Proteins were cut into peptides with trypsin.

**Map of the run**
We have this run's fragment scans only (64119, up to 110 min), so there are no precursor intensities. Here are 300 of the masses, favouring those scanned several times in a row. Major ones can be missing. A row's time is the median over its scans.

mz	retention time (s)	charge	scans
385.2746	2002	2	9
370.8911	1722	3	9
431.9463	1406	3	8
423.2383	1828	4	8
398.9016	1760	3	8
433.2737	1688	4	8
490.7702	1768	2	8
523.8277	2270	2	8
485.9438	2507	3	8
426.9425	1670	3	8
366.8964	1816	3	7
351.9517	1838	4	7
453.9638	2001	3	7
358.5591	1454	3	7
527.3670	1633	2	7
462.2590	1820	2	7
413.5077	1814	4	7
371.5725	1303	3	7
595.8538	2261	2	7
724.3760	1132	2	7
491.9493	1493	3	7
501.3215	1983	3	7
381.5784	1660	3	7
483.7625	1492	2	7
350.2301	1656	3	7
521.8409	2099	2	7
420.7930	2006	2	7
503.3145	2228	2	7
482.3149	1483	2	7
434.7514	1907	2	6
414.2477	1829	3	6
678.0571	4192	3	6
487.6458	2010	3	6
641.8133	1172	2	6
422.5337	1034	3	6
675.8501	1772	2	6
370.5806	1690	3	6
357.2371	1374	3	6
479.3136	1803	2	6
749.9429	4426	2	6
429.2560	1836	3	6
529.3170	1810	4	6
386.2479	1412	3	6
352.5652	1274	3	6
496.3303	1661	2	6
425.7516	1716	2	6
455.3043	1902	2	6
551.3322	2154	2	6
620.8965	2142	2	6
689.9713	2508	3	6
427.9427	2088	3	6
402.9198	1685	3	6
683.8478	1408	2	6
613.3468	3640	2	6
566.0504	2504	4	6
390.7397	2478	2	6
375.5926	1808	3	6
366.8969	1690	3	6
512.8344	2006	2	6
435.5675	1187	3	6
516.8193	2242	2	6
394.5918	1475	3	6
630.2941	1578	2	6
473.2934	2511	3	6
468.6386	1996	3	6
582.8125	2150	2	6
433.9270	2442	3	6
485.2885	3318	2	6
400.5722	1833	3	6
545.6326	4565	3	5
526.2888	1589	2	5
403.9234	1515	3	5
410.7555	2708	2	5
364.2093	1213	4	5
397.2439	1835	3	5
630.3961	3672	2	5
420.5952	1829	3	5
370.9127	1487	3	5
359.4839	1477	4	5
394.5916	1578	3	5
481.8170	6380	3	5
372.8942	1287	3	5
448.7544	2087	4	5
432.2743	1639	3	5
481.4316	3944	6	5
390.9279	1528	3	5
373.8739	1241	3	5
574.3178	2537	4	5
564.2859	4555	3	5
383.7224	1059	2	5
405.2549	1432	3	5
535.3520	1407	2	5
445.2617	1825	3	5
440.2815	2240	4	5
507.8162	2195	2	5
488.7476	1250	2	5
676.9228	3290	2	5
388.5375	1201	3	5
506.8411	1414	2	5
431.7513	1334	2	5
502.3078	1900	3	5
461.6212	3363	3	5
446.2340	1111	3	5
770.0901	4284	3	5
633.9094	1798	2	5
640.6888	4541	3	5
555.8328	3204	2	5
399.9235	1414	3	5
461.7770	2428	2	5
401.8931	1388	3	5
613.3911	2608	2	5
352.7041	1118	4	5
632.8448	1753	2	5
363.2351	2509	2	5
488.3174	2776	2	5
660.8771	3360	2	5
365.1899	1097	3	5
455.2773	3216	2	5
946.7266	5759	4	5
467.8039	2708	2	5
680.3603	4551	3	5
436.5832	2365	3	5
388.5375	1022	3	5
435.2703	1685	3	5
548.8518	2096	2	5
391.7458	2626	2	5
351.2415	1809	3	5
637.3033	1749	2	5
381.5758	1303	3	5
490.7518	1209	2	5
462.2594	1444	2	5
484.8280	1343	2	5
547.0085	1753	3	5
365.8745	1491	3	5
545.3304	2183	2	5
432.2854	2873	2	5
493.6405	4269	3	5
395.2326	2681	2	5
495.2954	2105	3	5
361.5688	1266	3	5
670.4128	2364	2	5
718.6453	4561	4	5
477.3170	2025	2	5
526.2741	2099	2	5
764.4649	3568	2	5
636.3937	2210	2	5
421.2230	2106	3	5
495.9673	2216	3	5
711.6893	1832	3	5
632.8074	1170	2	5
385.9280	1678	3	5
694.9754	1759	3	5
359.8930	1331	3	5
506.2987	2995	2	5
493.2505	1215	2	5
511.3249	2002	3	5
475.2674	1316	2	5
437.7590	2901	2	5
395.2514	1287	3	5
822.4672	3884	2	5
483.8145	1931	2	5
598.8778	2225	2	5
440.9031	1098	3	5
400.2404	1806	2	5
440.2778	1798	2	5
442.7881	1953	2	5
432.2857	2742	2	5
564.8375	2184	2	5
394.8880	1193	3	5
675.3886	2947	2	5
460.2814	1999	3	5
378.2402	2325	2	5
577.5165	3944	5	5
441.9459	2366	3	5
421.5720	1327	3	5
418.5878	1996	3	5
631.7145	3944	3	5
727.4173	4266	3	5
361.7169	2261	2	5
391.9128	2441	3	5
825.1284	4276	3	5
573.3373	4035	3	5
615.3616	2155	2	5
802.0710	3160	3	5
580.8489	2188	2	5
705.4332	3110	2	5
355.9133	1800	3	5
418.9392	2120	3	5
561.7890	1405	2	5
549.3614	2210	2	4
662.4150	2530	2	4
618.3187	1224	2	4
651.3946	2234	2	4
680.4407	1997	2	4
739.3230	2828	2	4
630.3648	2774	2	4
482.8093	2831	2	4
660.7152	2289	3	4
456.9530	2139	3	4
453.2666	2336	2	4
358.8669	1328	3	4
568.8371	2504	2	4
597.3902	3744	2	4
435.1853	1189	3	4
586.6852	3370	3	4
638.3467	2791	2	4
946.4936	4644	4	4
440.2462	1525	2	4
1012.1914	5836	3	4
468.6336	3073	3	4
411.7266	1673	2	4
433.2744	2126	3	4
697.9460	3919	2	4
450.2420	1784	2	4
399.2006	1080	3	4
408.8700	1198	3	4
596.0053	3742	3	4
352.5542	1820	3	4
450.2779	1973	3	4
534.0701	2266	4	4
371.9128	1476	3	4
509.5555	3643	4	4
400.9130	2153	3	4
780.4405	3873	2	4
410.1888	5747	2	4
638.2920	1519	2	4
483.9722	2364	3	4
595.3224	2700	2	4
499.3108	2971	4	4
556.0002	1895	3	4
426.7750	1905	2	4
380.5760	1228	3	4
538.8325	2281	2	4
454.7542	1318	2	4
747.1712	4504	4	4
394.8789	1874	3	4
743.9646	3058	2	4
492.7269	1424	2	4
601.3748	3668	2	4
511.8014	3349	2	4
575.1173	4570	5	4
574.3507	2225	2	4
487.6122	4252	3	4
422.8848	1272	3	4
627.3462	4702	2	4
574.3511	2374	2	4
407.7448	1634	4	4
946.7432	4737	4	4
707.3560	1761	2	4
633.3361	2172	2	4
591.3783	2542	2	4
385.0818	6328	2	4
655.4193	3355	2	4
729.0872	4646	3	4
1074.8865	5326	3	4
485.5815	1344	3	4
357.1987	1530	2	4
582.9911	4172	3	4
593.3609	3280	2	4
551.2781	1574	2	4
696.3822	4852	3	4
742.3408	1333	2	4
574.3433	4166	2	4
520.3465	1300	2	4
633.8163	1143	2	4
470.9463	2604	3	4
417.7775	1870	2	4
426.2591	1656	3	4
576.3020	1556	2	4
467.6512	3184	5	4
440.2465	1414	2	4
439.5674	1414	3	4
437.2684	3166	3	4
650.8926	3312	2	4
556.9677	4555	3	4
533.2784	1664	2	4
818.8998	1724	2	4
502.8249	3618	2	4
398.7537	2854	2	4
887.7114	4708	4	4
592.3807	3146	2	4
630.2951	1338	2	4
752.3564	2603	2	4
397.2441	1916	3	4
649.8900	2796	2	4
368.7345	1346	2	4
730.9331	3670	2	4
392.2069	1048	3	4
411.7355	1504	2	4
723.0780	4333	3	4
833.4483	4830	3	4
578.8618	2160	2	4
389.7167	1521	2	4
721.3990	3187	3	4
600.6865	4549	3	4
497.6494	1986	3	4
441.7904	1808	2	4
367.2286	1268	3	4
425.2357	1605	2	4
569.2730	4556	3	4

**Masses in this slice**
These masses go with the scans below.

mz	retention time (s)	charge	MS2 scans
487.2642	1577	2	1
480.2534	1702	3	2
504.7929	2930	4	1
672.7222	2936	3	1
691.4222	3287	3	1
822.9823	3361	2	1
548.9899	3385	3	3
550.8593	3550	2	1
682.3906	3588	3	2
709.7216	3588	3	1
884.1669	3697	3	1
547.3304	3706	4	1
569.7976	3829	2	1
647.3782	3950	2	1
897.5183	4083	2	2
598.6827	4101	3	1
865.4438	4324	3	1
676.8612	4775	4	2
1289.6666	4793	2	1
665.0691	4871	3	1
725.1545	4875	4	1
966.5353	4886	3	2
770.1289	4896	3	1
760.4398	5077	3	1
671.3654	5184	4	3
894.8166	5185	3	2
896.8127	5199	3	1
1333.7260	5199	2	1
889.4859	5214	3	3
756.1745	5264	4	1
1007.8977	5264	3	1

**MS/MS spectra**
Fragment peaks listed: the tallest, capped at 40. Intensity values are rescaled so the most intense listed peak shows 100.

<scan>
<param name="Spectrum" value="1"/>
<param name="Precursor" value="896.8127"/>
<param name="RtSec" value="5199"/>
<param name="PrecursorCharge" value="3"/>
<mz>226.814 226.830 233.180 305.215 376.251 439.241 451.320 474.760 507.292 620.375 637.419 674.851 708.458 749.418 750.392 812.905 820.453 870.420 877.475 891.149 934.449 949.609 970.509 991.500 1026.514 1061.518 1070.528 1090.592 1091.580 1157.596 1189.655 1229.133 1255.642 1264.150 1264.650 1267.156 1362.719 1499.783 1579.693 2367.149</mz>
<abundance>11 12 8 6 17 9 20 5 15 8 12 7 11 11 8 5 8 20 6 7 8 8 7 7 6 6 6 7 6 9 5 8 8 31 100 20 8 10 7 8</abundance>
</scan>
Ion assignments: 451.320 -> y1 +K(tmtpro), 637.419 -> y3 +SV, 708.458 -> y4 +A, 1362.719 -> y9, 1499.783 -> y10 +H, 750.392 -> y10²⁺, 970.509 -> y16²⁺, 1091.580 -> y18²⁺ +IE, 376.251 -> b1 +(tmtpro)-A, 507.292 -> b2 +M, 620.375 -> b3 +I, 749.418 -> b4 +E, 820.453 -> b5 +A, 877.475 -> b6 +G, 1090.592 -> b9 +AAA, 1189.655 -> b10 +V, 812.905 -> b13²⁺ +HFE(na), 870.420 -> b14²⁺ +D, 934.449 -> b15²⁺ +Q, 1026.514 -> b17²⁺ +LA, 1061.518 -> b18-NH3²⁺, 305.215 -> tag ion
Leading candidate: (tmtpro)-AMIEAGAAAVHFEDQLASVK(tmtpro) with a sodium ion in place of a proton (+21.982 Da); the site is not settled, 90%

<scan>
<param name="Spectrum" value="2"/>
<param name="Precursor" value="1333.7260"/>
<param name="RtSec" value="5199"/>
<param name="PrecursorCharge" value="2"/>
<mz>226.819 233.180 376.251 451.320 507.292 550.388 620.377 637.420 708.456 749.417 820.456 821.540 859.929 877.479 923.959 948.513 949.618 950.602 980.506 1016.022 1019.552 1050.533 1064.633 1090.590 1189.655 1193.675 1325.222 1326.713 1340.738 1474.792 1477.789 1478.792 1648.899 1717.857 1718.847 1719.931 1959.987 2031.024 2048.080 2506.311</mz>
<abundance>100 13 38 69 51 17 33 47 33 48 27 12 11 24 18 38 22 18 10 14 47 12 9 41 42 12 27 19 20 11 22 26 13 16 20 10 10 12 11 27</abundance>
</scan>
Against scan 1, this peptide measures about 21.98 Da lighter. Recurring here: that scan's b4, b5, b6, b9, b10, y1, y3 and y4. Shifted by that mass: that scan's y9 to 1340.738, y10 to 1477.789.
Ion assignments: 451.320 -> y1 +K(tmtpro), 550.388 -> y2 +V, 637.420 -> y3 +S, 708.456 -> y4 +A, 821.540 -> y5 +L, 1064.633 -> y7 +DQ, 1193.675 -> y8 +E, 1340.738 -> y9 +F, 1477.789 -> y10 +H, 376.251 -> b1 +(tmtpro)-A, 507.292 -> b2 +M, 620.377 -> b3 +I, 749.417 -> b4 +E, 820.456 -> b5 +A, 877.479 -> b6 +G, 948.513 -> b7 +A, 1019.552 -> b8 +A, 1090.590 -> b9 +A, 1189.655 -> b10 +V, 1326.713 -> b11 +H, 1717.857 -> b14 +FED, 1050.533 -> b18-NH3²⁺, 1325.222 -> precursor-NH3²⁺, 1478.792 -> y10 M+1, 1718.847 -> b14 M+1
Leading candidate: (tmtpro)-AMIEAGAAAVHFEDQLASVK(tmtpro), 99%

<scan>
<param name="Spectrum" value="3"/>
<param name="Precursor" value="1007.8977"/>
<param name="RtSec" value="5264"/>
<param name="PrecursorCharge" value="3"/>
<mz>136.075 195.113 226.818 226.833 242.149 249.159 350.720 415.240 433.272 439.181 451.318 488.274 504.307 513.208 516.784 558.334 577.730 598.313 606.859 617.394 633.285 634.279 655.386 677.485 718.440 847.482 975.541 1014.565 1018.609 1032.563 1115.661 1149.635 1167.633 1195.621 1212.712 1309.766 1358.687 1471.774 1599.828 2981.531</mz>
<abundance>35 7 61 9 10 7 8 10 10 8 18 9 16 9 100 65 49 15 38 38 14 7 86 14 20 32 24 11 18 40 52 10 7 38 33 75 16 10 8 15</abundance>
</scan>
Ion assignments: 451.318 -> y1 +K(tmtpro), 677.485 -> y3 +LL, 1018.609 -> y6 +PED, 1115.661 -> y7 +P, 558.334 -> y7²⁺, 1212.712 -> y8 +P, 606.859 -> y8²⁺, 1309.766 -> y9 +P, 655.386 -> y9²⁺, 433.272 -> b1 +(tmtpro)-Q, 504.307 -> b2 +A, 617.394 -> b3 +L, 718.440 -> b4 +T, 847.482 -> b5 +E, 975.541 -> b6 +Q, 1032.563 -> b7 +G, 1195.621 -> b8 +Y, 1358.687 -> b9 +Y, 1471.774 -> b10 +L, 1599.828 -> b11 +Q, 1167.633 -> a8, 195.113 -> int(PP), 242.149 -> int(LQ), 439.181 -> int(PPED), 633.285 -> int(PPPPED), 136.075 -> imm Y
Leading candidate: (tmtpro)-QALTEQGYYLQLPPPPEDLLK(tmtpro), 99%

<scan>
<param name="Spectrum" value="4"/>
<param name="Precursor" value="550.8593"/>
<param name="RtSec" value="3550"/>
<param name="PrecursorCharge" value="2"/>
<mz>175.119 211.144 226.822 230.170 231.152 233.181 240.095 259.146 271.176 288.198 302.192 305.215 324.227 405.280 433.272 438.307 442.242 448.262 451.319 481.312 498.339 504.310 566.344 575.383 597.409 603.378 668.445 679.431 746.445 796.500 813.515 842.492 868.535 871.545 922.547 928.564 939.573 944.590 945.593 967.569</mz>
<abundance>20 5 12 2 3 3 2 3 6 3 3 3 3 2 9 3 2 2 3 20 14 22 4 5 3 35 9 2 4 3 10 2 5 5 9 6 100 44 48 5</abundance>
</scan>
Ion assignments: 175.119 -> y1 +R, 498.339 -> y4 +PLL, 597.409 -> y5 +V, 668.445 -> y6 +A, 433.272 -> b1 +(tmtpro)-Q, 504.310 -> b2 +A, 603.378 -> b3 +V, 813.515 -> b5 +PL, 271.176 -> y2-NH3, 481.312 -> y4-NH3, 405.280 -> a1, 575.383 -> a3, 324.227 -> int(PLL), 305.215 -> tag ion
Leading candidate: (tmtpro)-QAVPLLR, 99%

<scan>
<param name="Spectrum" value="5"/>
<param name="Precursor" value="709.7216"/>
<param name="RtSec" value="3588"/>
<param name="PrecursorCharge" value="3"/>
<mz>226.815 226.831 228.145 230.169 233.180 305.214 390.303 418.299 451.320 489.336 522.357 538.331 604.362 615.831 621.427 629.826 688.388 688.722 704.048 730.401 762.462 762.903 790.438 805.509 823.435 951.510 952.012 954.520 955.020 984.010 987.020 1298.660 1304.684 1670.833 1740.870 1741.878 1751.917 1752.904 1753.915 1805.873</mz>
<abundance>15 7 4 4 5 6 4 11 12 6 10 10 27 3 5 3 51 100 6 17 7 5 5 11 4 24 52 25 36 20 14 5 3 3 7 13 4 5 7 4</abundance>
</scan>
Ion assignments: 451.320 -> y1 +K(tmtpro), 522.357 -> y2 +A, 621.427 -> y3 +V, 805.509 -> y5 +PS, 538.331 -> y7²⁺ +RN, 418.299 -> b1 +(tmtpro)-L, 489.336 -> b2 +A, 604.362 -> b3 +D, 790.438 -> b4 +W, 390.303 -> a1, 688.388 -> precursor-CH4SO³⁺, 704.048 -> precursor-NH3³⁺, 305.214 -> tag ion, 688.722 -> precursor-CH4SO³⁺ M+1
Leading candidate: (tmtpro)-LADWM(ox)DRNPSVAK(tmtpro), 99%

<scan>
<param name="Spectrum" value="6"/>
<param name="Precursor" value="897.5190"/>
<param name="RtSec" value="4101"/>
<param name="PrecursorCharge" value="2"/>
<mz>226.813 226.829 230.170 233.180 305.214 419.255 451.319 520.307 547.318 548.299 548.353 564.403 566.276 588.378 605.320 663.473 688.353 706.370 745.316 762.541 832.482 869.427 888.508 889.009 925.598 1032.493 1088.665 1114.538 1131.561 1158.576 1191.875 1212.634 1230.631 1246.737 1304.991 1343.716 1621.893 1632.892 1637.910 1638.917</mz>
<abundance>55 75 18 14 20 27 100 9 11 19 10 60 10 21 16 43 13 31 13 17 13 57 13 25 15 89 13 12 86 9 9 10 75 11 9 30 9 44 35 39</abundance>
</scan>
Ion assignments: 451.319 -> y1 +K(tmtpro), 564.403 -> y2 +I, 663.473 -> y3 +V, 762.541 -> y4 +V, 925.598 -> y5 +Y, 1088.665 -> y6 +Y, 1246.737 -> y8 +GT, 419.255 -> b1 +(tmtpro)-N, 548.299 -> b2 +E, 605.320 -> b3 +G, 706.370 -> b4 +T, 869.427 -> b5 +Y, 1032.493 -> b6 +Y, 1131.561 -> b7 +V, 1230.631 -> b8 +V, 1343.716 -> b9 +I, 688.353 -> b4-H2O, 1114.538 -> b7-NH3, 520.307 -> a2, 888.508 -> precursor-H2O²⁺, 889.009 -> precursor-NH3²⁺, 305.214 -> tag ion
Leading candidate: (tmtpro)-NEGTYYVVIK(tmtpro), 99%

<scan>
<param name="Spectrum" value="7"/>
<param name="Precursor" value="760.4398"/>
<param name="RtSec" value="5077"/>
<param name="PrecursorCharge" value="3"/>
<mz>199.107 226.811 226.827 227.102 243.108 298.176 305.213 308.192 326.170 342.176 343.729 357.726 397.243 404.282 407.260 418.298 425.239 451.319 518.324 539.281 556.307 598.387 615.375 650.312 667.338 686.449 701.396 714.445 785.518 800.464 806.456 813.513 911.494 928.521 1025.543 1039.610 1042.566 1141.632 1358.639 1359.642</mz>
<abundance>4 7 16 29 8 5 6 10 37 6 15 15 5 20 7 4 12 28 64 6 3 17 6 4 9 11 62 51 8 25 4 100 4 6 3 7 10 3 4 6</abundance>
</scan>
Ion assignments: 451.319 -> y1 +K(tmtpro), 598.387 -> y2 +F, 701.396 -> y3 +C, 800.464 -> y4 +V, 928.521 -> y5 +Q, 1042.566 -> y6 +N, 1141.632 -> y7 +V, 404.282 -> b1 +(tmtpro)-V, 518.324 -> b2 +N, 615.375 -> b3 +P, 714.445 -> b4 +V, 813.513 -> b5 +V, 1039.610 -> b7 +PE, 911.494 -> y5-NH3, 1025.543 -> y6-NH3, 686.449 -> a4, 785.518 -> a5, 199.107 -> int(PE-CO), 227.102 -> int(PE), 243.108 -> int(NQ), 326.170 -> int(VPE), 342.176 -> int(VNQ), 425.239 -> int(VVPE), 539.281 -> int(PEVVN), 667.338 -> int(PEVVNQ), 305.213 -> tag ion
Leading candidate: (tmtpro)-VNPVVPEVVNQVCFK(tmtpro), 99%

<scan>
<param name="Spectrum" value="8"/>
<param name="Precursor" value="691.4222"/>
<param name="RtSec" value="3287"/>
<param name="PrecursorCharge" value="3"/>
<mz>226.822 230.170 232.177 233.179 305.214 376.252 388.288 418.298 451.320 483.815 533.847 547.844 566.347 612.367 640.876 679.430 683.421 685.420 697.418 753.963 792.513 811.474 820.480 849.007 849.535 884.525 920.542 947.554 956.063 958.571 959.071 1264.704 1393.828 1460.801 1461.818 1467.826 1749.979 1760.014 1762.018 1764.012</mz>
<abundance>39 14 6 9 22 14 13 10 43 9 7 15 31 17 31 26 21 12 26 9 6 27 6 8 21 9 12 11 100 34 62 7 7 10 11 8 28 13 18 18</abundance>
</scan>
Ion assignments: 451.320 -> y1 +K(tmtpro), 566.347 -> y2 +D, 679.430 -> y3 +L, 792.513 -> y4 +L, 849.535 -> y5 +G, 1264.704 -> y9, 849.007 -> y10²⁺ +K(tmtpro), 376.252 -> b1 +(tmtpro)-A, 483.815 -> b4²⁺ +K(tmtpro)GT, 547.844 -> b5²⁺ +Q, 612.367 -> b6²⁺ +E, 640.876 -> b7²⁺ +G, 1393.828 -> b8 +L, 697.418 -> b8²⁺, 753.963 -> b9²⁺ +L, 811.474 -> b10²⁺ +D, 685.420 -> precursor-H2O³⁺, 305.214 -> tag ion
Leading candidate: (tmtpro)-AK(tmtpro)GTQEGLLDK(tmtpro), 99%

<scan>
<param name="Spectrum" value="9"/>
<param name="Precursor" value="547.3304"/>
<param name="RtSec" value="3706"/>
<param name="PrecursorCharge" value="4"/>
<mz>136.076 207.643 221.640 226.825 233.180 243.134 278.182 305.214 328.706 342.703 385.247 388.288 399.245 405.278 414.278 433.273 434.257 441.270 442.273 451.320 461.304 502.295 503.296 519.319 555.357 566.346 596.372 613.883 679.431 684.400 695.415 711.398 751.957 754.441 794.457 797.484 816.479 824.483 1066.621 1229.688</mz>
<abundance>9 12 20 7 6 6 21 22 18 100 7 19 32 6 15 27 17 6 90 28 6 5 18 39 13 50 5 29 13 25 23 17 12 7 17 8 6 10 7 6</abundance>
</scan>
Ion assignments: 451.320 -> y1 +K(tmtpro), 566.346 -> y2 +D, 679.431 -> y3 +I, 794.457 -> y4 +D, 613.883 -> y5²⁺ +K(tmtpro), 695.415 -> y6²⁺ +Y, 751.957 -> y7²⁺ +L, 816.479 -> y8²⁺ +E, 442.273 -> b1 +(tmtpro)-H, 221.640 -> b1²⁺, 555.357 -> b2 +L, 278.182 -> b2²⁺, 684.400 -> b3 +E, 342.703 -> b3²⁺, 797.484 -> b4 +L, 399.245 -> b4²⁺, 754.441 -> b7²⁺ +YK(tmtpro)D, 503.296 -> b7³⁺, 414.278 -> a1, 243.134 -> int(LE), 596.372 -> int(YK(tmtpro)), 711.398 -> int(YK(tmtpro)D), 824.483 -> int(LYK(tmtpro)D), 136.076 -> imm Y, 305.214 -> tag ion
Leading candidate: (tmtpro)-HLELYK(tmtpro)DIDK(tmtpro), 99%

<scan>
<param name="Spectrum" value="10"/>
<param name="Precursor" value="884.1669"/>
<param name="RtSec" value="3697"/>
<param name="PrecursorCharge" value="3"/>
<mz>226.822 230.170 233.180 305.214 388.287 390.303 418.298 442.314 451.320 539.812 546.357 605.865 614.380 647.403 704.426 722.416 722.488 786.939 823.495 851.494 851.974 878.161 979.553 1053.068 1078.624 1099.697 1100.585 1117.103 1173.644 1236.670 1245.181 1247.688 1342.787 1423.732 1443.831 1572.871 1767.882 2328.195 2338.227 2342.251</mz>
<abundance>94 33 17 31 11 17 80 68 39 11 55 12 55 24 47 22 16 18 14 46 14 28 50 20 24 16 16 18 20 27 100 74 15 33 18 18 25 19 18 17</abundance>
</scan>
Ion assignments: 451.320 -> y1 +K(tmtpro), 442.314 -> y2²⁺ +K(tmtpro), 1099.697 -> y4 +TD, 614.380 -> y5²⁺ +Q, 1342.787 -> y6 +D, 1443.831 -> y7 +T, 722.416 -> y7²⁺, 1572.871 -> y8 +E, 786.939 -> y8²⁺, 1053.068 -> y13²⁺, 1117.103 -> y14²⁺ +Q, 418.298 -> b1 +(tmtpro)-L, 546.357 -> b2 +Q, 647.403 -> b3 +T, 704.426 -> b4 +G, 851.494 -> b5 +F, 979.553 -> b6 +Q, 1078.624 -> b7 +V, 1423.732 -> b10 +ETD, 1767.882 -> b13 +QTD, 1100.585 -> b14²⁺ +K(tmtpro), 605.865 -> y5-NH3²⁺, 390.303 -> a1, 823.495 -> a5, 878.161 -> precursor-H2O³⁺, 305.214 -> tag ion
Leading candidate: (tmtpro)-LQTGFQVETDQTDK(tmtpro)K(tmtpro), 99%

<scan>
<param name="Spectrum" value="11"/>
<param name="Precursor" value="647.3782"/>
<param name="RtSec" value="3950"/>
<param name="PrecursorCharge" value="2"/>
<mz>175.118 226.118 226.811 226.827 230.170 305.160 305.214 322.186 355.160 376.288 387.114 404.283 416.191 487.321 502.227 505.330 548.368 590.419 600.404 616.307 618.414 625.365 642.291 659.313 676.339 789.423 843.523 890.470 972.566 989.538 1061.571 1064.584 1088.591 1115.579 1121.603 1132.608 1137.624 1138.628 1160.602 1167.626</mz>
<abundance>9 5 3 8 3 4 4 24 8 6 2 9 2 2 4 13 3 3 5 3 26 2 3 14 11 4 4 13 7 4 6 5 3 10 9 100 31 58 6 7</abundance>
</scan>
Ion assignments: 175.118 -> y1 +R, 322.186 -> y2 +F, 676.339 -> y5 +PQE, 789.423 -> y6 +L, 890.470 -> y7 +T, 404.283 -> b1 +(tmtpro)-V, 505.330 -> b2 +T, 618.414 -> b3 +L, 843.523 -> b5 +PQ, 972.566 -> b6 +E, 305.160 -> y2-NH3, 659.313 -> y5-NH3, 487.321 -> b2-H2O, 600.404 -> b3-H2O, 376.288 -> a1, 590.419 -> a3, 355.160 -> int(PQE), 502.227 -> int(PQEF), 305.214 -> tag ion
Leading candidate: (tmtpro)-VTLPQEFR, 99%

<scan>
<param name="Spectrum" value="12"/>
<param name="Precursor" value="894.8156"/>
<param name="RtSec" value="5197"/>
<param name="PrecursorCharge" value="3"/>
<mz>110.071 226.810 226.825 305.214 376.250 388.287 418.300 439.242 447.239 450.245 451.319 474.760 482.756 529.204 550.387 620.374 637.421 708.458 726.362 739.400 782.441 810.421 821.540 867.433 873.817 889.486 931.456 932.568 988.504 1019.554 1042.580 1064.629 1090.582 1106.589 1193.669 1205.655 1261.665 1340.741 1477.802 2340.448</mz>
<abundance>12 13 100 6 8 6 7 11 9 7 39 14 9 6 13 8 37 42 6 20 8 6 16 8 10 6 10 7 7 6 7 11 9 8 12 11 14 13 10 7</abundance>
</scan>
Ion assignments: none
Leading candidate: unidentified

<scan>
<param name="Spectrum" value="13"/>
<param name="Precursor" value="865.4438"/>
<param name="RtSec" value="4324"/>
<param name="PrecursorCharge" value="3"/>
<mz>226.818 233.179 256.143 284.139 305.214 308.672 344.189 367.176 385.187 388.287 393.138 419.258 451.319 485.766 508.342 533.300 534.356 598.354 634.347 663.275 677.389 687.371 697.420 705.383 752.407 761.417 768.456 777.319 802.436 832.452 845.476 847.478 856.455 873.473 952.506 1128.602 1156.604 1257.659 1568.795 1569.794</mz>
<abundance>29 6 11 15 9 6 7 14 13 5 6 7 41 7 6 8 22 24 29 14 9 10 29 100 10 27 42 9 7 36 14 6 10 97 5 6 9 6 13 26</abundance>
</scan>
Ion assignments: 451.319 -> y1 +K(tmtpro), 598.354 -> y2 +M(ox), 761.417 -> y3 +Y, 832.452 -> y4 +A, 419.258 -> b1 +(tmtpro)-N, 533.300 -> b2 +N, 634.347 -> b3 +T, 705.383 -> b4 +A, 802.436 -> b5 +P, 873.473 -> b6 +A, 1156.604 -> b8 +PW, 1257.659 -> b9 +T, 534.356 -> y2-CH4SO, 697.420 -> y3-CH4SO, 768.456 -> y4-CH4SO, 687.371 -> b4-H2O, 856.455 -> b6-NH3, 677.389 -> a4, 845.476 -> a6, 256.143 -> int(PW-CO), 284.139 -> int(PW), 367.176 -> int(PWT-H2O), 385.187 -> int(PWT), 393.138 -> int(YDN), 663.275 -> int(PWTYD), 777.319 -> int(PWTYDN), 305.214 -> tag ion
Leading candidate: (tmtpro)-NNTAPAPWTYDNIAYM(ox)K(tmtpro), 99%

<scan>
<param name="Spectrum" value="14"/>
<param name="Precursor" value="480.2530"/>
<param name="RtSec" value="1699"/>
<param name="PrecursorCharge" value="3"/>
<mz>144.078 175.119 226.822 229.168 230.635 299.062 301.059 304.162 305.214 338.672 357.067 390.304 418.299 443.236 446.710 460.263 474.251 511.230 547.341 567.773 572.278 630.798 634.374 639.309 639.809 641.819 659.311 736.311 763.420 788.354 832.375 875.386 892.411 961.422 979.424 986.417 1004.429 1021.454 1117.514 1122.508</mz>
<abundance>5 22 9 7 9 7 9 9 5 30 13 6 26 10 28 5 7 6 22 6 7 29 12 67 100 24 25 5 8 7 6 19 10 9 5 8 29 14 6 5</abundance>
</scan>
Ion assignments: 175.119 -> y1 +R, 304.162 -> y2 +E, 460.263 -> y3 +R, 230.635 -> y3²⁺, 338.672 -> y5²⁺ +SE, 892.411 -> y7 +SE, 446.710 -> y7²⁺, 1021.454 -> y8 +E, 511.230 -> y8²⁺, 418.299 -> b1 +(tmtpro)-I, 547.341 -> b2 +E, 634.374 -> b3 +S, 763.420 -> b4 +E, 443.236 -> y3-NH3, 572.278 -> y4-NH3, 659.311 -> y5-NH3, 788.354 -> y6-NH3, 875.386 -> y7-NH3, 1004.429 -> y8-NH3, 390.304 -> a1, 474.251 -> precursor-H2O³⁺, 305.214 -> tag ion
Leading candidate: (tmtpro)-IESESERER, 99%

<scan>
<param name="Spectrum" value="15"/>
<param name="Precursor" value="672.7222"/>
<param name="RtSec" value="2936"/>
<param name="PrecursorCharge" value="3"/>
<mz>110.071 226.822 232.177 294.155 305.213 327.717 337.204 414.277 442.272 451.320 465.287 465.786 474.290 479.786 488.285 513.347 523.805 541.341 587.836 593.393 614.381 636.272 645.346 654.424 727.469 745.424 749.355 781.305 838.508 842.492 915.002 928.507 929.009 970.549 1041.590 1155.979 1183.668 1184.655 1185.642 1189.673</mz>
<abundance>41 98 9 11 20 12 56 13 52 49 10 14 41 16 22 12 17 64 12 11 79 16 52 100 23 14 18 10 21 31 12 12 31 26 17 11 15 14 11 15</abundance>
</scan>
Ion assignments: 451.320 -> y1 +K(tmtpro), 614.381 -> y2 +Y, 727.469 -> y3 +I, 842.492 -> y4 +D, 970.549 -> y5 +Q, 1041.590 -> y6 +A, 442.272 -> b1 +(tmtpro)-H, 541.341 -> b2 +V, 654.424 -> b3 +L, 327.717 -> b3²⁺, 838.508 -> b5 +PS, 488.285 -> b6²⁺ +H, 523.805 -> b7²⁺ +A, 587.836 -> b8²⁺ +Q, 645.346 -> b9²⁺ +D, 414.277 -> a1, 513.347 -> a2, 636.272 -> int(PSHAQD), 110.071 -> imm H, 305.213 -> tag ion
Leading candidate: (tmtpro)-HVLPSHAQDIYK(tmtpro), 99%

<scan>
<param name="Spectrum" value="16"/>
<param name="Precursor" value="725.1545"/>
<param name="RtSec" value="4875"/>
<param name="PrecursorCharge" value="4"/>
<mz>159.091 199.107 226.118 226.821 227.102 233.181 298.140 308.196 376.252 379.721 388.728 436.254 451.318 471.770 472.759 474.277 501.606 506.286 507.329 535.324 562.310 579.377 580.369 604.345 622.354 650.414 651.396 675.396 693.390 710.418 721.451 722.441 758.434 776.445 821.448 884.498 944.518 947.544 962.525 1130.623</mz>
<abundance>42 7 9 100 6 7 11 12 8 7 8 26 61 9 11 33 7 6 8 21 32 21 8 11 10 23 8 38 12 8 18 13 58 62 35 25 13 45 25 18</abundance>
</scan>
Ion assignments: 451.318 -> y1 +K(tmtpro), 579.377 -> y2 +Q, 650.414 -> y3 +A, 721.451 -> y4 +A, 947.544 -> y6 +PQ(deam), 474.277 -> y6²⁺, 884.498 -> y14²⁺, 376.252 -> b1 +(tmtpro)-A, 562.310 -> b3 +GE, 675.396 -> b4 +I, 776.445 -> b5 +T, 962.525 -> b6 +W, 1130.623 -> b8 +PA, 758.434 -> b5-H2O, 944.518 -> b6-H2O, 199.107 -> int(PQ(deam)-CO), 226.118 -> int(QP), 227.102 -> int(PQ(deam)), 298.140 -> int(PQ(deam)A), 308.196 -> int(PPI), 436.254 -> int(PPIQ), 535.324 -> int(PPIQV), 604.345 -> int(PAPPIQ), 622.354 -> int(PPIQVS), 159.091 -> imm W
Leading candidate: (tmtpro)-AGEITWPAPPIQVSAQPQ(deam)AAQK(tmtpro), 95%

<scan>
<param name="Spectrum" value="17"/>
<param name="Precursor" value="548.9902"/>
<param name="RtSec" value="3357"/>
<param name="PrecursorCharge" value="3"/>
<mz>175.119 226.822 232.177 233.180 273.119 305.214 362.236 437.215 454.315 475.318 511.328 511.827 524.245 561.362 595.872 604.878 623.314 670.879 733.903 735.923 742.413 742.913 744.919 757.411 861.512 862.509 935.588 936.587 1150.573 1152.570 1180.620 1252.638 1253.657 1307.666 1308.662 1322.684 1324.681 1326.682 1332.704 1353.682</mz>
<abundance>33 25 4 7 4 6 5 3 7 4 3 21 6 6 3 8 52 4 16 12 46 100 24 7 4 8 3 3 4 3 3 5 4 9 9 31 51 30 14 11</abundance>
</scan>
Ion assignments: 175.119 -> y1 +R, 437.215 -> y3 +FD, 524.245 -> y4 +S, 623.314 -> y5 +V, 362.236 -> b1 +(tmtpro)-G, 475.318 -> b2 +I, 454.315 -> b3²⁺ +K(tmtpro), 511.827 -> b4²⁺ +D, 561.362 -> b5²⁺ +V, 604.878 -> b6²⁺ +S, 735.923 -> b8²⁺ +FD, 273.119 -> y2-NH3, 595.872 -> b6-H2O²⁺, 305.214 -> tag ion
Leading candidate: (tmtpro)-GIK(tmtpro)DVSFDR, 99%

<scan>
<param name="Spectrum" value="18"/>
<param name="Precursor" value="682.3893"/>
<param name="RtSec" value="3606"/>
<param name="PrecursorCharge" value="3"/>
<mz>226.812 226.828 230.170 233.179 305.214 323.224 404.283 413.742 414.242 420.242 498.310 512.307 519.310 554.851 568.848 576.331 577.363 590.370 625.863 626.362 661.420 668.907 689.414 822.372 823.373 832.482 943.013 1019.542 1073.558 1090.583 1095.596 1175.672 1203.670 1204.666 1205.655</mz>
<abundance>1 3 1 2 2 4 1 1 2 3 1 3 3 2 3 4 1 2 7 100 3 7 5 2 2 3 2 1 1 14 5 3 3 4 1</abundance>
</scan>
Ion assignments: none
Leading candidate: no confident match

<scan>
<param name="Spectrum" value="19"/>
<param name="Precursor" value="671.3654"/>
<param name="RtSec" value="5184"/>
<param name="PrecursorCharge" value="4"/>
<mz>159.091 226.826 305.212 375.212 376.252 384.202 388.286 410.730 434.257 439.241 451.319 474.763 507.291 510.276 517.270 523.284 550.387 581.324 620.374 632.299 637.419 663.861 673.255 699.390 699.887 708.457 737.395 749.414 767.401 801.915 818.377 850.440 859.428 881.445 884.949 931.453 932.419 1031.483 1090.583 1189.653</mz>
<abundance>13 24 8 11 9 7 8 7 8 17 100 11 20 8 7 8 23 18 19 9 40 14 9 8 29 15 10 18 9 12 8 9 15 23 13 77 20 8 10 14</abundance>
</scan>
Ion assignments: none
Leading candidate: no reliable match

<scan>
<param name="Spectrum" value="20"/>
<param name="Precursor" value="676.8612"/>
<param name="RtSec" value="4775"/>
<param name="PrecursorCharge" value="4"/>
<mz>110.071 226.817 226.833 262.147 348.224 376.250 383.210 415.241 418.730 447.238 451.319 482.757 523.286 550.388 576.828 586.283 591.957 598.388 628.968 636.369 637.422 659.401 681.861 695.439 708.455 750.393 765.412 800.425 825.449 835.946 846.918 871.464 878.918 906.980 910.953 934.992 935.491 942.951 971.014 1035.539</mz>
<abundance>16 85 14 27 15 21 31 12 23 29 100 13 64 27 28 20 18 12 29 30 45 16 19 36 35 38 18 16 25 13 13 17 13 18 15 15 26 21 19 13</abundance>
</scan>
Relative to scan 1, the neutral mass is about 16.00 Da heavier. Shared peaks include that scan's b1, y1, y3, y4 and y10²⁺. Shifted by that mass: scan 1's b2 to 523.286, b3 to 636.369, b4 to 765.412.
Ion assignments: 451.319 -> y1 +K(tmtpro), 550.388 -> y2 +V, 637.422 -> y3 +S, 708.455 -> y4 +A, 681.861 -> y9²⁺, 750.393 -> y10²⁺ +H, 934.992 -> y15²⁺, 376.250 -> b1 +(tmtpro)-A, 523.286 -> b2 +M(ox), 636.369 -> b3 +I, 765.412 -> b4 +E, 1035.539 -> b8, 110.071 -> imm H, 935.491 -> y15²⁺ M+1
Leading candidate: (tmtpro)-AM(ox)IEAGAAAVHFEDQLASVK(tmtpro), carrying a sodium ion in place of a proton (+21.982 Da) at an undetermined site, 90%

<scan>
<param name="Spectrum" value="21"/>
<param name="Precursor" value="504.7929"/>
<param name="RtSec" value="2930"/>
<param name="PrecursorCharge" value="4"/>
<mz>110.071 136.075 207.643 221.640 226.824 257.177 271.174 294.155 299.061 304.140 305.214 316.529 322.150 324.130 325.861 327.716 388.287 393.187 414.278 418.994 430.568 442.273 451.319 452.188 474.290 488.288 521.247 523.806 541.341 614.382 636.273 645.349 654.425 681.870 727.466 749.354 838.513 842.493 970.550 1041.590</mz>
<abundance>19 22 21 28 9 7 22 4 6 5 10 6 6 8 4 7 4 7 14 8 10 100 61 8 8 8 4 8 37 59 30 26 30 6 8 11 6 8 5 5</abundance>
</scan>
Same neutral mass as scan 15, in a different charge state and at about the same time. Recurring here: scan 15's b7²⁺, b9²⁺, y1, y2, y3, y4, y5 and y6.
Ion assignments: 451.319 -> y1 +K(tmtpro), 614.382 -> y2 +Y, 727.466 -> y3 +I, 842.493 -> y4 +D, 970.550 -> y5 +Q, 1041.590 -> y6 +A, 681.870 -> y9²⁺ +PSH, 442.273 -> b1 +(tmtpro)-H, 221.640 -> b1²⁺, 541.341 -> b2 +V, 271.174 -> b2²⁺, 654.425 -> b3 +L, 327.716 -> b3²⁺, 838.513 -> b5 +PS, 488.288 -> b6²⁺ +H, 325.861 -> b6³⁺, 523.806 -> b7²⁺ +A, 645.349 -> b9²⁺ +QD, 430.568 -> b9³⁺, 414.278 -> a1, 304.140 -> int(PSH-H2O), 322.150 -> int(PSH), 393.187 -> int(PSHA), 452.188 -> int(HAQD), 521.247 -> int(PSHAQ), 636.273 -> int(PSHAQD), 110.071 -> imm H, 136.075 -> imm Y, 305.214 -> tag ion
Leading candidate: (tmtpro)-HVLPSHAQDIYK(tmtpro), 99%

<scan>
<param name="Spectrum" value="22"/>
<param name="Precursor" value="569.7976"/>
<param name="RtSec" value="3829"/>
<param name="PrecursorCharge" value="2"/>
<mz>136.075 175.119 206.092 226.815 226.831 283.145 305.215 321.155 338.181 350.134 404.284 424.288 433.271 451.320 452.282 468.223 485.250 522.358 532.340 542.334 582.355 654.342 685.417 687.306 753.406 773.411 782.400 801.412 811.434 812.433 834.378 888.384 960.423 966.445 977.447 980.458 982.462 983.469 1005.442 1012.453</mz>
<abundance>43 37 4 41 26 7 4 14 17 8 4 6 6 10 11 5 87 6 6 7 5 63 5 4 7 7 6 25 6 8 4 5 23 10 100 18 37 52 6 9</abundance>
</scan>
Ion assignments: none
Leading candidate: no reliable match

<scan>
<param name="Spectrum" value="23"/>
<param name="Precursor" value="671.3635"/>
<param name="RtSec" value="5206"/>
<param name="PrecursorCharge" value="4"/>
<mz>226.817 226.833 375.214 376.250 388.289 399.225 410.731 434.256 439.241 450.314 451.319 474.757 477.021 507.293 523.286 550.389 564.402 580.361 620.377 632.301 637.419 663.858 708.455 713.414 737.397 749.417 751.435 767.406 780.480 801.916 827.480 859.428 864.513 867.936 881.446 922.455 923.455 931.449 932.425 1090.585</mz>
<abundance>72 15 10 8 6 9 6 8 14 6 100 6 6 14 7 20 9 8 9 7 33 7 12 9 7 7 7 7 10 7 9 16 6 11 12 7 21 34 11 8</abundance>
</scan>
Ion assignments: none
Leading candidate: unidentified

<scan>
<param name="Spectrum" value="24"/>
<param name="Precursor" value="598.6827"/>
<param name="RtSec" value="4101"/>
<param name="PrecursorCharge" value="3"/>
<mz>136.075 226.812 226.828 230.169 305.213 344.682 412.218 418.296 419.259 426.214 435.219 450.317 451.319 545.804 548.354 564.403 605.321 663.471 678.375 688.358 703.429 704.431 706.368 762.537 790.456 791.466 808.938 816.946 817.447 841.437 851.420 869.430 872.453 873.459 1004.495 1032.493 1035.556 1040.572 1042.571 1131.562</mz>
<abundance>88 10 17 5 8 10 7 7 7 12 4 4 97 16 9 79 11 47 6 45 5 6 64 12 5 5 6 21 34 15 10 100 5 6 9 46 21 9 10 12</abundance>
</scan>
Same neutral mass as scan 6, at another charge and at about the same time. Shared peaks include scan 6's b4, b5, b6, b7, y1, y2, y3 and y4.
Ion assignments: 451.319 -> y1 +K(tmtpro), 564.403 -> y2 +I, 663.471 -> y3 +V, 762.537 -> y4 +V, 419.259 -> b1 +(tmtpro)-N, 605.321 -> b3 +EG, 706.368 -> b4 +T, 869.430 -> b5 +Y, 1032.493 -> b6 +Y, 1131.562 -> b7 +V, 688.358 -> b4-H2O, 851.420 -> b5-H2O, 678.375 -> a4, 841.437 -> a5, 1004.495 -> a6, 136.075 -> imm Y, 305.213 -> tag ion
Leading candidate: (tmtpro)-NEGTYYVVIK(tmtpro), 99%

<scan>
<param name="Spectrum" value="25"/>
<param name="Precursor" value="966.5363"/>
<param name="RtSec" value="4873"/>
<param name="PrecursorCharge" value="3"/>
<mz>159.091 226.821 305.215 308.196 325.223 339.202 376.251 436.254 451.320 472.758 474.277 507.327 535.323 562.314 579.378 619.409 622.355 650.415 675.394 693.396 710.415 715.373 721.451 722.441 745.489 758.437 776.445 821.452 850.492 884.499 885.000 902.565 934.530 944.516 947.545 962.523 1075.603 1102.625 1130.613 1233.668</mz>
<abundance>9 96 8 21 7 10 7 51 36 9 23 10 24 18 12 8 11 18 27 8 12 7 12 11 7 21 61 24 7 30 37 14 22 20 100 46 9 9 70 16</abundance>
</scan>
The same neutral mass as scan 16, in a different charge state and at about the same time. Shared peaks include scan 16's b8, y1, y2, y3, y4, y6, y6²⁺ and y14²⁺.
Ion assignments: 451.320 -> y1 +K(tmtpro), 579.378 -> y2 +Q, 650.415 -> y3 +A, 721.451 -> y4 +A, 850.492 -> y5 +Q(deam), 947.545 -> y6 +P, 474.277 -> y6²⁺, 1075.603 -> y7 +Q, 1233.668 -> y9 +SA, 884.499 -> y14²⁺, 376.251 -> b1 +(tmtpro)-A, 562.314 -> b3 +GE, 675.394 -> b4 +I, 776.445 -> b5 +T, 962.523 -> b6 +W, 1130.613 -> b8 +PA, 758.437 -> b5-H2O, 944.516 -> b6-H2O, 934.530 -> a6, 1102.625 -> a8, 308.196 -> int(PPI), 339.202 -> int(PIQ), 436.254 -> int(PPIQ), 535.323 -> int(PPIQV), 622.355 -> int(PPIQVS), 159.091 -> imm W, 305.215 -> tag ion, 885.000 -> y14²⁺ M+1
Leading candidate: (tmtpro)-AGEITWPAPPIQVSAQPQ(deam)AAQK(tmtpro), 98%

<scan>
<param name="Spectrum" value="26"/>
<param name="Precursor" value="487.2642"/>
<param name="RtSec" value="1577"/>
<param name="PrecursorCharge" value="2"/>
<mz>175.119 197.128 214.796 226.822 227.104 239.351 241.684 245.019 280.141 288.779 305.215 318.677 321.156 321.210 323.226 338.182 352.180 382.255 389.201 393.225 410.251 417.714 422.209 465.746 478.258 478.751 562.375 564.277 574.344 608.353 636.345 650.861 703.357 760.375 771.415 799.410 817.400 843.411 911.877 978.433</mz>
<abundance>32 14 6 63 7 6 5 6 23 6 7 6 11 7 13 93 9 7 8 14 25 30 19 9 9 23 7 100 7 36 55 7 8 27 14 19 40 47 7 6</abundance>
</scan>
Ion assignments: none
Leading candidate: no confident match

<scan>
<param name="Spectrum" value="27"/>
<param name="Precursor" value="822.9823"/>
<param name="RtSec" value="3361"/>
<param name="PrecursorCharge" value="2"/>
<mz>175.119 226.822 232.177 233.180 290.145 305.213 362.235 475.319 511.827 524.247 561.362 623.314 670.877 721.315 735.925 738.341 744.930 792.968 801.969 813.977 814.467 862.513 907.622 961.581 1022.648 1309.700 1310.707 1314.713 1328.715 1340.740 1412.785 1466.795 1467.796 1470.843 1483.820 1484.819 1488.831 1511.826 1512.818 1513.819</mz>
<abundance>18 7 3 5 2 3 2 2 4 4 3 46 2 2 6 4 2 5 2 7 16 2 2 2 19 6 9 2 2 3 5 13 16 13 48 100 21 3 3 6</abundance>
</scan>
The same neutral mass as scan 17, in a different charge state and at about the same time. Recurring here: scan 17's b1, b2, b4²⁺, b5²⁺, b8²⁺, y1, y4 and y5.
Ion assignments: 175.119 -> y1 +R, 290.145 -> y2 +D, 524.247 -> y4 +SF, 623.314 -> y5 +V, 738.341 -> y6 +D, 362.235 -> b1 +(tmtpro)-G, 475.319 -> b2 +I, 907.622 -> b3 +K(tmtpro), 1022.648 -> b4 +D, 511.827 -> b4²⁺, 561.362 -> b5²⁺ +V, 1470.843 -> b8 +SFD, 735.925 -> b8²⁺, 721.315 -> y6-NH3, 813.977 -> precursor-H2O²⁺, 814.467 -> precursor-NH3²⁺, 305.213 -> tag ion
Leading candidate: (tmtpro)-GIK(tmtpro)DVSFDR, 99%

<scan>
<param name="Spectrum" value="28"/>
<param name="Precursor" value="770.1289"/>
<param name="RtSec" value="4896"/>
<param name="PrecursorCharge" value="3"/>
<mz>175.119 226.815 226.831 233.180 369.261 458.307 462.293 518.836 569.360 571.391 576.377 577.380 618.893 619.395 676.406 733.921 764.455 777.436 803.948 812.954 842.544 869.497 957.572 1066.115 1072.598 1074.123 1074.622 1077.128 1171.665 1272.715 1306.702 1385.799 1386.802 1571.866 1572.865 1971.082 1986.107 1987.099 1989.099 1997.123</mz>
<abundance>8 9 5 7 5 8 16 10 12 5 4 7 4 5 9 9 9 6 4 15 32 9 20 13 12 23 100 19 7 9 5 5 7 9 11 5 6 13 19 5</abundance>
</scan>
Ion assignments: 175.119 -> y1 +R, 458.307 -> y4 +GII, 571.391 -> y5 +I, 842.544 -> y8 +SAI, 957.572 -> y9 +D, 1072.598 -> y10 +D, 1171.665 -> y11 +V, 1272.715 -> y12 +T, 1385.799 -> y13 +L, 1571.866 -> y15 +GE, 369.261 -> b1²⁺ +(tmtpro)-K(tmtpro), 462.293 -> b3²⁺ +GE, 518.836 -> b4²⁺ +L, 569.360 -> b5²⁺ +T, 618.893 -> b6²⁺ +V, 676.406 -> b7²⁺ +D, 733.921 -> b8²⁺ +D, 777.436 -> b9²⁺ +S, 812.954 -> b10²⁺ +A, 869.497 -> b11²⁺ +I, 803.948 -> b10-H2O²⁺, 764.455 -> precursor-NH3³⁺, 619.395 -> b6²⁺ M+1, 1386.802 -> y13 M+1, 1572.865 -> y15 M+1
Leading candidate: (tmtpro)-K(tmtpro)GELTVDDSAIIGIIR, 99%

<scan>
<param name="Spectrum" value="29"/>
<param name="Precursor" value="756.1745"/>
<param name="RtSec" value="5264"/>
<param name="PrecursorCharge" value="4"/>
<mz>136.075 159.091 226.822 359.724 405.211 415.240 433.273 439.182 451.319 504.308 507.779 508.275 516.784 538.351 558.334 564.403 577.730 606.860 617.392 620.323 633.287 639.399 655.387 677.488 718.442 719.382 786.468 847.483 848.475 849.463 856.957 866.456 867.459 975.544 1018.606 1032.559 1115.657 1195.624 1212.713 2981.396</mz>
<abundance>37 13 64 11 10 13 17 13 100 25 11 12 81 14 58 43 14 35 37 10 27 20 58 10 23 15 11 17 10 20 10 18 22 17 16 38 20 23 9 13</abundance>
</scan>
Same neutral mass as scan 3, at another charge and at about the same time. Shared peaks include scan 3's y1, y3, y6, y7, y7²⁺, y8, y8²⁺ and y9²⁺.
Ion assignments: 451.319 -> y1 +K(tmtpro), 564.403 -> y2 +L, 677.488 -> y3 +L, 1018.606 -> y6 +PED, 1115.657 -> y7 +P, 558.334 -> y7²⁺, 1212.713 -> y8 +P, 606.860 -> y8²⁺, 655.387 -> y9²⁺ +P, 433.273 -> b1 +(tmtpro)-Q, 504.308 -> b2 +A, 617.392 -> b3 +L, 718.442 -> b4 +T, 847.483 -> b5 +E, 975.544 -> b6 +Q, 1032.559 -> b7 +G, 1195.624 -> b8 +Y, 405.211 -> int(YLQ), 439.182 -> int(PPED), 633.287 -> int(PPPPED), 136.075 -> imm Y
Leading candidate: (tmtpro)-QALTEQGYYLQLPPPPEDLLK(tmtpro), 99%
Probably mixed in: (tmtpro)-EADVFWSEPLFTSK(tmtpro) (3+, m/z 755.41): 538.351 -> y2, 620.323 -> b3, 639.399 -> y3, 786.468 -> y4, 866.456 -> b5

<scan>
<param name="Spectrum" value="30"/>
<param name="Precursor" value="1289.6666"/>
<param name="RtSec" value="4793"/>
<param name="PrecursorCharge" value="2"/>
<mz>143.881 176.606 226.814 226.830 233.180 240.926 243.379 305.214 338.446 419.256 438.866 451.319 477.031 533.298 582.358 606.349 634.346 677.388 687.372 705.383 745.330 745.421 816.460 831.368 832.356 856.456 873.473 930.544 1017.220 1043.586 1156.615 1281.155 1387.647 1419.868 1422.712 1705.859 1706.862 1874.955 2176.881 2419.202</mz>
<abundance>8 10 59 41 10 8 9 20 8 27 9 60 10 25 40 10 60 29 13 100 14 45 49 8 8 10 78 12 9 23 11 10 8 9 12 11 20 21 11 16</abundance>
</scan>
Against scan 13, this peptide measures about 15.99 Da lighter. Recurring here: scan 13's b1, b2, b3, b4, b6 and y1. Moved by the same mass: scan 13's y2 to 582.358, y3 to 745.421, y4 to 816.460.
Ion assignments: 451.319 -> y1 +K(tmtpro), 582.358 -> y2 +M, 745.421 -> y3 +Y, 816.460 -> y4 +A, 1043.586 -> y6 +NI, 1422.712 -> y9 +TYD, 1705.859 -> y11 +PW, 419.256 -> b1 +(tmtpro)-N, 533.298 -> b2 +N, 634.346 -> b3 +T, 705.383 -> b4 +A, 873.473 -> b6 +PA, 687.372 -> b4-H2O, 606.349 -> a3, 677.388 -> a4, 1281.155 -> precursor-NH3²⁺, 305.214 -> tag ion, 1706.862 -> y11 M+1
Leading candidate: (tmtpro)-NNTAPAPWTYDNIAYMK(tmtpro), 99%

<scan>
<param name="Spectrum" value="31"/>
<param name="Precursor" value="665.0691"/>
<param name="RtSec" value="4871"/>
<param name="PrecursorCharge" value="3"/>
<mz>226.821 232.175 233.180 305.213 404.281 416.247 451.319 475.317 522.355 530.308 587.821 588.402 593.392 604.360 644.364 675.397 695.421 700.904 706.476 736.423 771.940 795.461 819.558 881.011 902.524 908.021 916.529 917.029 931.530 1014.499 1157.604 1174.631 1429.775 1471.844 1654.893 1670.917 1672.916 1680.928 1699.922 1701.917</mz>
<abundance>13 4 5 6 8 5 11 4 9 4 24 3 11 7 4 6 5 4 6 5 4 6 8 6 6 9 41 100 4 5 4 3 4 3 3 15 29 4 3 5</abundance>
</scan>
Ion assignments: 451.319 -> y1 +K(tmtpro), 522.355 -> y2 +A, 593.392 -> y3 +A, 706.476 -> y4 +L, 819.558 -> y5 +L, 695.421 -> y10²⁺, 795.461 -> y12²⁺ +AE, 404.281 -> b1 +(tmtpro)-V, 475.317 -> b2 +A, 604.360 -> b3 +E, 675.397 -> b4 +A, 530.308 -> b7²⁺ +LRD, 1174.631 -> b8 +D, 587.821 -> b8²⁺, 644.364 -> b9²⁺ +L, 700.904 -> b10²⁺ +L, 1471.844 -> b11 +A, 736.423 -> b11²⁺, 771.940 -> b12²⁺ +A, 1157.604 -> b8-NH3, 305.213 -> tag ion
Leading candidate: (tmtpro)-VAEALRDDLLAAK(tmtpro), 99%

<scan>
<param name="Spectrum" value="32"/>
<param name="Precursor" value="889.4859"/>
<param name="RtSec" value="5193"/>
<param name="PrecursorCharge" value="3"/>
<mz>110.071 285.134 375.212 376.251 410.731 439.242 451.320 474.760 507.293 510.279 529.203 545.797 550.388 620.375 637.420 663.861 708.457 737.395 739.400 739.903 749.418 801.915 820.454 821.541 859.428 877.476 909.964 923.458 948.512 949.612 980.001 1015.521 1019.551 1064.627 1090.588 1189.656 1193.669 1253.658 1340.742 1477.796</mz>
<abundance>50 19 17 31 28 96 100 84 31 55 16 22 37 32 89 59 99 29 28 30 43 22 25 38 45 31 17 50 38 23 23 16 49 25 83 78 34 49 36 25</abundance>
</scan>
Same neutral mass as scan 2, at another charge and at about the same time. Shared peaks include that scan's y2, y3, y4, y5, y7, y8, y9 and y10.
Ion assignments: 451.320 -> y1 +K(tmtpro), 550.388 -> y2 +V, 637.420 -> y3 +S, 708.457 -> y4 +A, 821.541 -> y5 +L, 1064.627 -> y7 +DQ, 1193.669 -> y8 +E, 1340.742 -> y9 +F, 1477.796 -> y10 +H, 739.400 -> y10²⁺, 376.251 -> b1 +(tmtpro)-A, 507.293 -> b2 +M, 620.375 -> b3 +I, 749.418 -> b4 +E, 820.454 -> b5 +A, 877.476 -> b6 +G, 948.512 -> b7 +A, 1019.551 -> b8 +A, 1090.588 -> b9 +A, 1189.656 -> b10 +V, 663.861 -> b11²⁺ +H, 737.395 -> b12²⁺ +F, 801.915 -> b13²⁺ +E, 859.428 -> b14²⁺ +D, 923.458 -> b15²⁺ +Q, 980.001 -> b16²⁺ +L, 1015.521 -> b17²⁺ +A, 285.134 -> int(HF), 529.203 -> int(HFED), 110.071 -> imm H, 739.903 -> y10²⁺ M+1
Leading candidate: (tmtpro)-AMIEAGAAAVHFEDQLASVK(tmtpro), 99%

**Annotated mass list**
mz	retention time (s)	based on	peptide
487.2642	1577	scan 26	unassigned
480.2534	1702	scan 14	(tmtpro)-IESESERER
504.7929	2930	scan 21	(tmtpro)-HVLPSHAQDIYK(tmtpro)
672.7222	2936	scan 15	(tmtpro)-HVLPSHAQDIYK(tmtpro)
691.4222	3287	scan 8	(tmtpro)-AK(tmtpro)GTQEGLLDK(tmtpro)
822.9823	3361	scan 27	(tmtpro)-GIK(tmtpro)DVSFDR
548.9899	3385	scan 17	(tmtpro)-GIK(tmtpro)DVSFDR
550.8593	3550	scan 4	(tmtpro)-QAVPLLR
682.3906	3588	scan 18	unassigned
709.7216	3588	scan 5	(tmtpro)-LADWM(ox)DRNPSVAK(tmtpro)
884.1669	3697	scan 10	(tmtpro)-LQTGFQVETDQTDK(tmtpro)K(tmtpro)
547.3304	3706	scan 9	(tmtpro)-HLELYK(tmtpro)DIDK(tmtpro)
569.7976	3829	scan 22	unassigned
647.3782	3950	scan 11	(tmtpro)-VTLPQEFR
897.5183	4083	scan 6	(tmtpro)-NEGTYYVVIK(tmtpro)
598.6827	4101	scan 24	(tmtpro)-NEGTYYVVIK(tmtpro)
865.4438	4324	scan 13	(tmtpro)-NNTAPAPWTYDNIAYM(ox)K(tmtpro)
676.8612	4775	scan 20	(tmtpro)-AM(ox)IEAGAAAVHFEDQLASVK(tmtpro) plus a sodium ion in place of a proton (+21.982 Da), site not determined
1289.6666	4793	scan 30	(tmtpro)-NNTAPAPWTYDNIAYMK(tmtpro)
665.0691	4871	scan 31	(tmtpro)-VAEALRDDLLAAK(tmtpro)
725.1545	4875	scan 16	(tmtpro)-AGEITWPAPPIQVSAQPQ(deam)AAQK(tmtpro)
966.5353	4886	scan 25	(tmtpro)-AGEITWPAPPIQVSAQPQ(deam)AAQK(tmtpro)
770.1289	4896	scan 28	(tmtpro)-K(tmtpro)GELTVDDSAIIGIIR
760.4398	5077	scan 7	(tmtpro)-VNPVVPEVVNQVCFK(tmtpro)
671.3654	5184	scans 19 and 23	unassigned
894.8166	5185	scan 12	unassigned
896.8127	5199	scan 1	(tmtpro)-AMIEAGAAAVHFEDQLASVK(tmtpro) plus a sodium ion in place of a proton (+21.982 Da), site not determined
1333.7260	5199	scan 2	(tmtpro)-AMIEAGAAAVHFEDQLASVK(tmtpro)
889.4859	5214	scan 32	(tmtpro)-AMIEAGAAAVHFEDQLASVK(tmtpro)
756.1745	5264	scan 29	(tmtpro)-QALTEQGYYLQLPPPPEDLLK(tmtpro)
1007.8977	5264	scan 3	(tmtpro)-QALTEQGYYLQLPPPPEDLLK(tmtpro)